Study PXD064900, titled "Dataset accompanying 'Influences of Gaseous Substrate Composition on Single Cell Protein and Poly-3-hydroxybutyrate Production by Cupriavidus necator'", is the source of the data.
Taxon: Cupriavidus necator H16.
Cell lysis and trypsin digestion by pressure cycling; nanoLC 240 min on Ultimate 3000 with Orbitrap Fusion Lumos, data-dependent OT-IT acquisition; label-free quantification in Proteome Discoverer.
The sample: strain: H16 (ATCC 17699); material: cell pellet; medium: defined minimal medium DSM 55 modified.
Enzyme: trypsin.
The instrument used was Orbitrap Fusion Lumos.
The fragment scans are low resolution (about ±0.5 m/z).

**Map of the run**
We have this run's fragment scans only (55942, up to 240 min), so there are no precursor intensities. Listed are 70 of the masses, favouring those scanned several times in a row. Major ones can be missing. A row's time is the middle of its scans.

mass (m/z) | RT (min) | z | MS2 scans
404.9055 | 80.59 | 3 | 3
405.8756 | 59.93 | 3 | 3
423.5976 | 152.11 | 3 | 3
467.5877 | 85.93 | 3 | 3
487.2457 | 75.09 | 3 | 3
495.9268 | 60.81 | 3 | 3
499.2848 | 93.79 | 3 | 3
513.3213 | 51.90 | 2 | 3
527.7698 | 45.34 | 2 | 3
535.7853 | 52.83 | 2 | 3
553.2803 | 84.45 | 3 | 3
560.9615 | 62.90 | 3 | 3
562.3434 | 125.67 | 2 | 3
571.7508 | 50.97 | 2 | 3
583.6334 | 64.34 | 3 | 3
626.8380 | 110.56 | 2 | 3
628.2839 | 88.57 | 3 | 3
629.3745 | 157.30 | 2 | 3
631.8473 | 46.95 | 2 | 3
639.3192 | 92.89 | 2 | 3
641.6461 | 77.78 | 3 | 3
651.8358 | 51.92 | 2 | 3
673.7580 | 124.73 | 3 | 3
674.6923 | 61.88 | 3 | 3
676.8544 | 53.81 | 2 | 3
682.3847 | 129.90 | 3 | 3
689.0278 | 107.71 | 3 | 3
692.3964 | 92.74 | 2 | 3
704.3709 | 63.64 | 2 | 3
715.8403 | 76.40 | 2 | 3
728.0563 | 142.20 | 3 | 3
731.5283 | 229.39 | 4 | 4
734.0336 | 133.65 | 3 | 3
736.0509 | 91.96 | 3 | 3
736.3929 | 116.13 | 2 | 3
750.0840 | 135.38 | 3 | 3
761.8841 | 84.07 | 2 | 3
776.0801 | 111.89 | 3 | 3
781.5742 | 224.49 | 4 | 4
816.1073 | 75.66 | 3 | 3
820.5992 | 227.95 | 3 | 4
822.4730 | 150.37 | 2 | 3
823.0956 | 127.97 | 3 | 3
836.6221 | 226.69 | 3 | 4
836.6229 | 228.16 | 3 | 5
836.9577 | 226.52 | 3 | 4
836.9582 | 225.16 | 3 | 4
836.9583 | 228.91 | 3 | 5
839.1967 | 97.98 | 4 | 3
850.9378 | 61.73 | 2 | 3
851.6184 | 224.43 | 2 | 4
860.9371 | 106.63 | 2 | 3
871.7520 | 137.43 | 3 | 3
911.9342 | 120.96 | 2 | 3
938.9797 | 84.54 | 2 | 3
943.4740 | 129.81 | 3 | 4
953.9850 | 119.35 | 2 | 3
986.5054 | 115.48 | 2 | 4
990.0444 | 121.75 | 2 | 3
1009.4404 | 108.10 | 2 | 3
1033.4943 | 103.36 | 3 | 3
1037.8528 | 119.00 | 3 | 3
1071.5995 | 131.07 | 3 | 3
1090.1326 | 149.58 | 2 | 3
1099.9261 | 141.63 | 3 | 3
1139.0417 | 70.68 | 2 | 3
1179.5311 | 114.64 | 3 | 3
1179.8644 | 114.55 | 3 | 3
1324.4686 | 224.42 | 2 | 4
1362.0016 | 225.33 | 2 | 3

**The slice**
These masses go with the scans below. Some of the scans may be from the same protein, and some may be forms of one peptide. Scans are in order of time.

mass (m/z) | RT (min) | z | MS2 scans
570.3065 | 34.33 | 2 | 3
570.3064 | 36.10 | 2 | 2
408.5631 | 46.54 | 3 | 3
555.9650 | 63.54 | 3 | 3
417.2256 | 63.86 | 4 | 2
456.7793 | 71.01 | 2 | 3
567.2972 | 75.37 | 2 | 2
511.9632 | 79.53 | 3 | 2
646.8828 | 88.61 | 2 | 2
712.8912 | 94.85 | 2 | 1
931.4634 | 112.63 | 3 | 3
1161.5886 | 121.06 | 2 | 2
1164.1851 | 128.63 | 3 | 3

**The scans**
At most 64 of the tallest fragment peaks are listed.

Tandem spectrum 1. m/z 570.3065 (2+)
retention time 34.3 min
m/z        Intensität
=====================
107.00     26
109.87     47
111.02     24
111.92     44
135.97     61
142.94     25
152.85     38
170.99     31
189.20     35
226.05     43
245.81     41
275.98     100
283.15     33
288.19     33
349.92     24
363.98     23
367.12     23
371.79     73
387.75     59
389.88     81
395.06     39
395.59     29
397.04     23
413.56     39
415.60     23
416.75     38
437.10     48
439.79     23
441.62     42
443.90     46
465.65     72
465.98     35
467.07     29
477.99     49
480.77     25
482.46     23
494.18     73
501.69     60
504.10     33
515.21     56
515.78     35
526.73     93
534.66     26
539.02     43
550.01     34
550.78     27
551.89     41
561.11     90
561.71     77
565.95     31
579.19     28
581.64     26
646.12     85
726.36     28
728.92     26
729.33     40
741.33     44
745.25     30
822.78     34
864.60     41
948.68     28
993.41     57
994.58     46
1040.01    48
Best match: SGIHVTPTAEK
ID confidence: confident, 98%
Not ruled out: none in contention
Source protein: NAD-reducing hydrogenase HoxS subunit beta (hoxH, P22320)
Peaks accounted for:
y2 +EK: 275.98
y6: 646.12
y7 +V: 745.25
y8 2+ +H: 441.62
y10 2+ +GI: 526.73
b4: 395.06
b5 +V: 494.18
b8 2+ +TPT: 397.04
b10 +AE: 993.41
a4: 367.12
p-H2O 2+: 561.11
H immonium: 109.87
b10 M+1: 994.58

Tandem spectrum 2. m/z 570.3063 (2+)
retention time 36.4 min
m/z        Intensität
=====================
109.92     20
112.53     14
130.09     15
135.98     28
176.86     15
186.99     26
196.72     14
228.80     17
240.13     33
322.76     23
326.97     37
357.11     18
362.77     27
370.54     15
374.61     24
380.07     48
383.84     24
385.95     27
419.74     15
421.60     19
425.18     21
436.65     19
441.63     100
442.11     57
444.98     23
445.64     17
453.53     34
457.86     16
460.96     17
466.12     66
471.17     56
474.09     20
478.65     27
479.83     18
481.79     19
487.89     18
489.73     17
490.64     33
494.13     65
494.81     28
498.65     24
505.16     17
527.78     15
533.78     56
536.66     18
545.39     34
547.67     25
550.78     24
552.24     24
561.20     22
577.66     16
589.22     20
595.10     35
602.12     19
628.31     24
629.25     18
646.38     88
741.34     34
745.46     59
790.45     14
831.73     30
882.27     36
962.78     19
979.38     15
Same precursor as scan 1, but 2 min later. Recurring here: that scan's b5, y6, y7 and y8 2+.
Best match: SGIHVTPTAEK
ID confidence: confident, 99%
Not ruled out: none in contention
Source protein: NAD-reducing hydrogenase HoxS subunit beta (hoxH, P22320)
Peaks accounted for:
y5: 545.39
y6 +T: 646.38
y7 +V: 745.46
y8 +H: 882.27
y8 2+: 441.63
b5: 494.13
b6 +T: 595.10
y1-NH3: 130.09
y6-H2O: 628.31
b3-H2O: 240.13
p-H2O 2+: 561.20
H immonium: 109.92

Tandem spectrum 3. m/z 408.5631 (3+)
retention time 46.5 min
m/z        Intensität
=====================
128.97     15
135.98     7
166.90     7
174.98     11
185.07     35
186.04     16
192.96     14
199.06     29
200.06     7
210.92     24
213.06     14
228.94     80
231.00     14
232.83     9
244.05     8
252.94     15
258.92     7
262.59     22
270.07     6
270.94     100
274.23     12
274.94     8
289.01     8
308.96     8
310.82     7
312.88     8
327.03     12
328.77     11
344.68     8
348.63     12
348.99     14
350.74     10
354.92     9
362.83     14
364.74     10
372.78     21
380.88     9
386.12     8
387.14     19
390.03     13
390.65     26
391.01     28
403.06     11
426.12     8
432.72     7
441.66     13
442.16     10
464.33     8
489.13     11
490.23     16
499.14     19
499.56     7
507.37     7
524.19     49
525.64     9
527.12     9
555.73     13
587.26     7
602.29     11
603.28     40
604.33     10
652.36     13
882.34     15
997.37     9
Best match: IIDDDKHIVR
ID confidence: confident, 99%
Not ruled out: none in contention
Source protein: NAD-reducing hydrogenase HoxS subunit beta (hoxH, P22320)
Peaks accounted for:
y1 +R: 174.98
y2 +V: 274.23
y3 +I: 387.14
y4 +H: 524.19
y4 2+: 262.59
y5 +K: 652.36
y7 +DD: 882.34
y7 2+: 441.66
y8 +D: 997.37
y8 2+: 499.14
y9 2+ +I: 555.73
b4 2+: 228.94
b9 2+: 525.64
y7-H2O 2+: 432.72
a2: 199.06
b6 2+ or b9 3+: 350.74

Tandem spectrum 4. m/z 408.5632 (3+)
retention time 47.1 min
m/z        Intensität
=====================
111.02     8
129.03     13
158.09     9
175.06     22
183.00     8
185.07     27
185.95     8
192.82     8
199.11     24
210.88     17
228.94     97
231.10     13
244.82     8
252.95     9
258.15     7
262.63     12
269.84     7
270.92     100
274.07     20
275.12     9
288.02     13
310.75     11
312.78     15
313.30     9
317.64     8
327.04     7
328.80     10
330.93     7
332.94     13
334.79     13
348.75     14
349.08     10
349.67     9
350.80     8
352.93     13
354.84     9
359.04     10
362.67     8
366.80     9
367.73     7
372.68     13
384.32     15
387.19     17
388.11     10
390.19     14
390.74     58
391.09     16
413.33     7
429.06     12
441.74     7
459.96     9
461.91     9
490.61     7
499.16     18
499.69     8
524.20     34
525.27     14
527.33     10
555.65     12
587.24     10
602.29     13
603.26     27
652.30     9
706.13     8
The same precursor as scan 3. Recurring here: scan 3's y1, y2, y3, y4, y5, y7 2+, y8 2+ and y9 2+.
Best match: IIDDDKHIVR
ID confidence: confident, 99%
Not ruled out: none in contention
Source protein: NAD-reducing hydrogenase HoxS subunit beta (hoxH, P22320)
Peaks accounted for:
y1 +R: 175.06
y2 +V: 274.07
y3 +I: 387.19
y4 +H: 524.20
y5 +K: 652.30
y6 2+ +D: 384.32
y7 2+ +D: 441.74
y8 2+ +D: 499.16
y9 2+ +I: 555.65
b4 2+: 228.94
a2: 199.11

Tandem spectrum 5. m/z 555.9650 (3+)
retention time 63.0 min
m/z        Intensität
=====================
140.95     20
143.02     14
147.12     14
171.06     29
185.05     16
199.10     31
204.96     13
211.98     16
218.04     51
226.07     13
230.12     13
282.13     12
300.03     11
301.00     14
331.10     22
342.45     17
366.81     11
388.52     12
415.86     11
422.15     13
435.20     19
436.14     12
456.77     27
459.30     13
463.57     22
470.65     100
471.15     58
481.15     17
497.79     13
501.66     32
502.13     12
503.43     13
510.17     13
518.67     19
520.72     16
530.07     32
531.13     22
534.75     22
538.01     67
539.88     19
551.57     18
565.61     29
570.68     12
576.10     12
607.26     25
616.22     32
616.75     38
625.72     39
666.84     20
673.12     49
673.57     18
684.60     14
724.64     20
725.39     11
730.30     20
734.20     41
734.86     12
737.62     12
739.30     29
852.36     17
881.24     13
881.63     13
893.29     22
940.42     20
Best match: VVVHLDDDNKVVDAK
ID confidence: confident, 99%
Not ruled out: none in contention
Source protein: NAD-reducing hydrogenase HoxS subunit beta (hoxH, P22320)
Peaks accounted for:
y1 +K: 147.12
y2 +A: 218.04
y9 2+: 502.13
y11 2+ +LD: 616.75
y12 2+ +H: 684.60
y13 2+ +V: 734.20
b2 +VV: 199.10
b4 +VH: 435.20
b8: 893.29
a2: 171.06

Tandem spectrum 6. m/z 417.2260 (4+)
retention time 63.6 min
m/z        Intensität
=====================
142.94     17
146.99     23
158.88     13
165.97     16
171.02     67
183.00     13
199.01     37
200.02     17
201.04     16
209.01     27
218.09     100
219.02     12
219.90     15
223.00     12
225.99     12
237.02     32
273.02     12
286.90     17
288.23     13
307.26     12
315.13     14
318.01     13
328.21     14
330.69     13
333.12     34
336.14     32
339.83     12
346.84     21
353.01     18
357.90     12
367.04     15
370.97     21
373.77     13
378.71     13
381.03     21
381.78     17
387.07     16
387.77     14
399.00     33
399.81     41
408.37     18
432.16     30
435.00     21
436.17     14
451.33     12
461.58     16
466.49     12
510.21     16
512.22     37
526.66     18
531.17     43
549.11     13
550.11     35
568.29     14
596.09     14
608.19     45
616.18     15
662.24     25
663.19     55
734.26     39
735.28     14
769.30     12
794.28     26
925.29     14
Same neutral mass as scan 5, at another charge. Recurring here: scan 5's b2, y1, y2 and y13 2+.
Best match: VVVHLDDDNKVVDAK
ID confidence: confident, 99%
Not ruled out: none in contention
Source protein: NAD-reducing hydrogenase HoxS subunit beta (hoxH, P22320)
Peaks accounted for:
y1 +K: 146.99
y2 +A: 218.09
y3 +D: 333.12
y4 +V: 432.16
y5 +V: 531.17
y7 2+ +NK: 387.07
y11 2+: 616.18
y13 2+ +VH: 734.26
b2 +VV: 199.01
b6: 663.19
b10 2+: 568.29
a2: 171.02

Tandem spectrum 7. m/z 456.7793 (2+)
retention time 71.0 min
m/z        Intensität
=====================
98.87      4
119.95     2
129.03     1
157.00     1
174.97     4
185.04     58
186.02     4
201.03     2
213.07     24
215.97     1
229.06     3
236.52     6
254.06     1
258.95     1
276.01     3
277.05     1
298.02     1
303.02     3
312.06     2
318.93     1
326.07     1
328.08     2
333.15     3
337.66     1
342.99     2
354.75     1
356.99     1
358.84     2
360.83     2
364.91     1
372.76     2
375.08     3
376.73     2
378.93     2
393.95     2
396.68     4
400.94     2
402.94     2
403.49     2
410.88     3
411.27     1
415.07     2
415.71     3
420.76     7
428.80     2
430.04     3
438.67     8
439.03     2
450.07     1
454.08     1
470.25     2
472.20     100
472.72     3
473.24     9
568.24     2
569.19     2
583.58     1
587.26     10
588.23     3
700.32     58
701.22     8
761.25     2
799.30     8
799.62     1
Best match: LVIDPVTR
ID confidence: confident, 99%
Not ruled out: none in contention
Source protein: NAD-reducing hydrogenase HoxS subunit beta (hoxH, P22320)
Peaks accounted for:
y1 +R: 174.97
y2 +T: 276.01
y3 +V: 375.08
y4 +P: 472.20
y4 2+: 236.52
y5 +D: 587.26
y6 +I: 700.32
y7 +V: 799.30
b2 +LV: 213.07
a2: 185.04
y5 M+1: 588.23
y6 M+1: 701.22

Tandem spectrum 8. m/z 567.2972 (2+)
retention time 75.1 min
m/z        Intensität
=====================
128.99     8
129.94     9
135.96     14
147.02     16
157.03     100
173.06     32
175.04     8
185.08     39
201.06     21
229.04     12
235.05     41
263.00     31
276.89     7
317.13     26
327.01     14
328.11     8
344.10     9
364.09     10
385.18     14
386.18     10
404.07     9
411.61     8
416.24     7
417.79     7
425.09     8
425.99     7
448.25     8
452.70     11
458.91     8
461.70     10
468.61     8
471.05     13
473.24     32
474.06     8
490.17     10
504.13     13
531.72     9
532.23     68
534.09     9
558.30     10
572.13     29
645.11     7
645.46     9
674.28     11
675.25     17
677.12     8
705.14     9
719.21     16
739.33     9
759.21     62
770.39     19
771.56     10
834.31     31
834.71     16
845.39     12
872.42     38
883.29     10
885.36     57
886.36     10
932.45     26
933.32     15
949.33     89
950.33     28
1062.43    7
Best match: ALDDM[+15.9949]VGVGLK
ID confidence: confident, 99%
Not ruled out: none in contention
Source protein: NAD-reducing hydrogenase HoxS subunit beta (hoxH, P22320)
Peaks accounted for:
y1 +K: 147.02
y3 +GL: 317.13
y4 +V: 416.24
y5 +G: 473.24
y7 +M[+15.9949]V: 719.21
y8 +D: 834.31
y8 2+: 417.79
y9 +D: 949.33
y10 +L: 1062.43
y10 2+: 532.23
b2 +AL: 185.08
y1-H2O: 128.99
y1-NH3: 129.94
a2: 157.03
p-H2O 2+: 558.30
y5 M+1: 474.06
y9 M+1: 950.33

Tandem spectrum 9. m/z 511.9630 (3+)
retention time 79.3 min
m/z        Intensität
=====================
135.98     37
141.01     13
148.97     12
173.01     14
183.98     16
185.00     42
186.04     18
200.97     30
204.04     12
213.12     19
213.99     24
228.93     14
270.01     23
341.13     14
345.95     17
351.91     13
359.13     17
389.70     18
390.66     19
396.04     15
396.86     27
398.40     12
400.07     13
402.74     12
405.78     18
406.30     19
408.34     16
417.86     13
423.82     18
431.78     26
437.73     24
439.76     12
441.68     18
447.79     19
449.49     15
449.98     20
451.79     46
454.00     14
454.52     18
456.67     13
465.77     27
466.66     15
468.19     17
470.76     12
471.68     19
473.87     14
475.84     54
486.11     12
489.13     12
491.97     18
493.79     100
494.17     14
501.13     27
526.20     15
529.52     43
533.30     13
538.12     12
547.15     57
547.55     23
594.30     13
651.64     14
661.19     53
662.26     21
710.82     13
Best match: LVIDPVTRIEGHGK
ID confidence: confident, 99%
Not ruled out: none in contention
Source protein: NAD-reducing hydrogenase HoxS subunit beta (hoxH, P22320)
Peaks accounted for:
y2 +GK: 204.04
y3 +H: 341.13
y8 2+: 449.49
y10 2+ +PV: 547.15
y12 2+ +ID: 661.19
y13 2+ +V: 710.82
b2 +LV: 213.12
b8 2+: 447.79
a2: 185.00

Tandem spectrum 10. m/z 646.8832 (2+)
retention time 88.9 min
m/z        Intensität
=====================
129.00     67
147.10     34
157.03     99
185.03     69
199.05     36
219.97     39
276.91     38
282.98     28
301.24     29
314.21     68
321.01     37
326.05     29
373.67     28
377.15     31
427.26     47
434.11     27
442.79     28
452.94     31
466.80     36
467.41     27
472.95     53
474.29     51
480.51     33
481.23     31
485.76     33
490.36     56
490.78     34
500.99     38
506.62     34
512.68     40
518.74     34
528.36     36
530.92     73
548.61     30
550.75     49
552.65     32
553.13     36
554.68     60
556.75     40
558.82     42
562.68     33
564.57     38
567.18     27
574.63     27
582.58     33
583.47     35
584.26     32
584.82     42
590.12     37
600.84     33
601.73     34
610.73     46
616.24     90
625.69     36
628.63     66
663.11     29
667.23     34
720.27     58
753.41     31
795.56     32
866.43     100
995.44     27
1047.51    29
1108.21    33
Best match: AIEILHAAEVVK
ID confidence: confident, 99%
Not ruled out: none in contention
Source protein: NAD-reducing hydrogenase HoxS subunit beta (hoxH, P22320)
Peaks accounted for:
y1 +K: 147.10
y4 +EVV: 474.29
y6 +AA: 616.24
y7 +H: 753.41
y7 2+: 377.15
y8 +L: 866.43
y8 2+: 434.11
y9 2+ +I: 490.36
b2 +AI: 185.03
b3 +E: 314.21
b4 +I: 427.26
b10: 1047.51
a2: 157.03

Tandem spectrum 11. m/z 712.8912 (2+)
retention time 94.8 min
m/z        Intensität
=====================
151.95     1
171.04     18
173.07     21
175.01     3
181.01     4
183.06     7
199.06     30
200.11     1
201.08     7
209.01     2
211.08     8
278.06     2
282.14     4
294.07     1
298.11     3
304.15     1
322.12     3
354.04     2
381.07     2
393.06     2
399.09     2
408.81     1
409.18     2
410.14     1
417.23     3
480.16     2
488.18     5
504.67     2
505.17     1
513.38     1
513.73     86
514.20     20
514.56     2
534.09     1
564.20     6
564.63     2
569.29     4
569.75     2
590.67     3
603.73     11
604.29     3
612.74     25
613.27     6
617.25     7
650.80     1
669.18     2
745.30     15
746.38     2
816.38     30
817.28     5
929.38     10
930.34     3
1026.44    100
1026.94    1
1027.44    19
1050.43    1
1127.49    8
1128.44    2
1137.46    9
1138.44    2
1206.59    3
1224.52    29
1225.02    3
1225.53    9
Best match: SLPTPLAQEALER
ID confidence: confident, 99%
Not ruled out: none in contention
Source protein: NAD-reducing hydrogenase HoxS subunit beta (hoxH, P22320)
Peaks accounted for:
y1 +R: 175.01
y3 +LE: 417.23
y4 +A: 488.18
y5 +E: 617.25
y6 +Q: 745.30
y7 +A: 816.38
y8 +L: 929.38
y9 +P: 1026.44
y9 2+: 513.73
y10 +T: 1127.49
y10 2+: 564.20
y11 +P: 1224.52
y11 2+: 612.74
b2 +SL: 201.08
b3 +P: 298.11
y11-H2O: 1206.59
y11-H2O 2+: 603.73
b2-H2O: 183.06
b4-H2O: 381.07
a2: 173.07
y6 M+1: 746.38
y7 M+1: 817.28
y8 M+1: 930.34
y10 M+1: 1128.44

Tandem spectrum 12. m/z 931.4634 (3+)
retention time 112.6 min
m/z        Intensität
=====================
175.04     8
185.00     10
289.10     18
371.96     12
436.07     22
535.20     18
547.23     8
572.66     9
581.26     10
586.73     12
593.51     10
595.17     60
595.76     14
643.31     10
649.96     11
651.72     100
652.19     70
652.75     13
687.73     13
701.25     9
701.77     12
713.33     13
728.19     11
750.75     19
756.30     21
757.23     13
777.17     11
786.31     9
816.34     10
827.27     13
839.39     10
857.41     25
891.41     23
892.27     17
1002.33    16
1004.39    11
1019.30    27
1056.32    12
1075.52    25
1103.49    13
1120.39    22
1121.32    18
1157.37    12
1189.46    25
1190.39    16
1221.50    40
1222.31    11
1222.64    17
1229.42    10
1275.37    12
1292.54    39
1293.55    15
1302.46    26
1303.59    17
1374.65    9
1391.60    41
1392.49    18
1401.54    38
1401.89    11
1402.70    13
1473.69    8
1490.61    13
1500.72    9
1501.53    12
Best match: ADERGNITFANLVVATTQNNQVM[+15.9949]NR
ID confidence: confident, 99%
Not ruled out: none in contention
Source protein: NAD-reducing hydrogenase HoxS subunit beta (hoxH, P22320)
Peaks accounted for:
y1 +R: 175.04
y2 +N: 289.10
y3 +M[+15.9949]: 436.07
y4 +V: 535.20
y6 +NQ: 777.17
y7 +N: 891.41
y9 +TQ: 1120.39
y10 +T: 1221.50
y11 +A: 1292.54
y12 +V: 1391.60
y13 +V: 1490.61
b6: 643.31
b7 +I: 756.30
b8 +T: 857.41
b9 +F: 1004.39
b11 +AN: 1189.46
b11 2+: 595.17
b12 +L: 1302.46
b12 2+: 651.72
b13 +V: 1401.54
b13 2+: 701.77
b14 +V: 1500.72
b14 2+: 750.75
b15 2+ +A: 786.31
y8-NH3: 1002.33
y9-NH3: 1103.49
b8-H2O: 839.39
y8 or y18 2+: 1019.30
b10 or y19 2+: 1075.52
b7 M+1: 757.23
y7 M+1: 892.27
y9 M+1: 1121.32
b11 M+1: 1190.39
y10 M+1: 1222.31
y11 M+1: 1293.55
y12 M+1: 1392.49

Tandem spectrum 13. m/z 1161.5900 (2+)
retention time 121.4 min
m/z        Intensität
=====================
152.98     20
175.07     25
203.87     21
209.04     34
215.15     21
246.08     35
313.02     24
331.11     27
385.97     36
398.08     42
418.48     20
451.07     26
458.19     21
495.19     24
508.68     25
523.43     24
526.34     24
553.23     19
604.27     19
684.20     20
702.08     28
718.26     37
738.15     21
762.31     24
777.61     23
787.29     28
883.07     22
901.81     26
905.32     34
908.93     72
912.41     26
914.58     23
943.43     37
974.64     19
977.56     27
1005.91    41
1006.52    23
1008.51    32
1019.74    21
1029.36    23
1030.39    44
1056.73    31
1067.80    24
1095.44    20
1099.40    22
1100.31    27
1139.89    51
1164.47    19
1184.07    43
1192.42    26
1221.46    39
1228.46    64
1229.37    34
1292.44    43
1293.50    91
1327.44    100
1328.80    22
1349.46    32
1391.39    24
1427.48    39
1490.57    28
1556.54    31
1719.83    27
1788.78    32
Best match: GNITFANLVVATTQNNQVM[+15.9949]NR isolated at M+1
ID confidence: confident, 99%
Not ruled out: none in contention
Source protein: NAD-reducing hydrogenase HoxS subunit beta (hoxH, P22320)
Peaks accounted for:
y1 +R: 175.07
y10: 1221.46
y11 +A: 1292.44
y13 +VV: 1490.57
y16 +ANL: 1788.78
b4: 385.97
b6 +FA: 604.27
b7 +N: 718.26
b10 +LVV: 1029.36
b9-H2O: 912.41

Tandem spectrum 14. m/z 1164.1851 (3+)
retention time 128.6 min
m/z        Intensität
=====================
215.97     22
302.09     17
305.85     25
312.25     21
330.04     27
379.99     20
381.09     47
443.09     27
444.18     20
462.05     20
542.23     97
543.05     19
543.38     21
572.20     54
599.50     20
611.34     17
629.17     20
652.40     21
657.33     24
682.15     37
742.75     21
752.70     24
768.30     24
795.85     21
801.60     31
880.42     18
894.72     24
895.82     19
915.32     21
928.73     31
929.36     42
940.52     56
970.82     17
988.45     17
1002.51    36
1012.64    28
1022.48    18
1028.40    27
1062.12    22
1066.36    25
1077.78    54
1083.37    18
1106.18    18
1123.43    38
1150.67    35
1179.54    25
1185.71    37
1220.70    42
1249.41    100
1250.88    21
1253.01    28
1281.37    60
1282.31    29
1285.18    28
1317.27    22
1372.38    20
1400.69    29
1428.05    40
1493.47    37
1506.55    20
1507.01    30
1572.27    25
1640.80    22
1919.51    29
Best match: unassigned

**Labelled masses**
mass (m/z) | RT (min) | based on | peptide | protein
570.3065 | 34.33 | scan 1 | SGIHVTPTAEK | hoxH
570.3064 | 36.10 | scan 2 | SGIHVTPTAEK | hoxH
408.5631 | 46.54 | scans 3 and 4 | IIDDDKHIVR | hoxH
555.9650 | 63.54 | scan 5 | VVVHLDDDNKVVDAK | hoxH
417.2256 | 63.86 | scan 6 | VVVHLDDDNKVVDAK | hoxH
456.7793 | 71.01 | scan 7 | LVIDPVTR | hoxH
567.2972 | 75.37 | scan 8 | ALDDM[+15.9949]VGVGLK | hoxH
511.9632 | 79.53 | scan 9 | LVIDPVTRIEGHGK | hoxH
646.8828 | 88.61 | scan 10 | AIEILHAAEVVK | hoxH
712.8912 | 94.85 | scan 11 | SLPTPLAQEALER | hoxH
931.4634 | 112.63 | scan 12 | ADERGNITFANLVVATTQNNQVM[+15.9949]NR | hoxH
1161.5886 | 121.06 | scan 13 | GNITFANLVVATTQNNQVM[+15.9949]NR isolated at M+1 | hoxH
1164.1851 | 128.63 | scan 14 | unknown | -

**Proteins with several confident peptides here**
- Scans 1, 2, 3, 4, 5, 6, 7, 8, 9, 10, 11, 12 and 13: 10 peptides of NAD-reducing hydrogenase HoxS subunit beta (hoxH, P22320). These scans cover residues 5-33, 76-97, 255-264, 313-325, 346-357 and 400-424 of its 488 residues.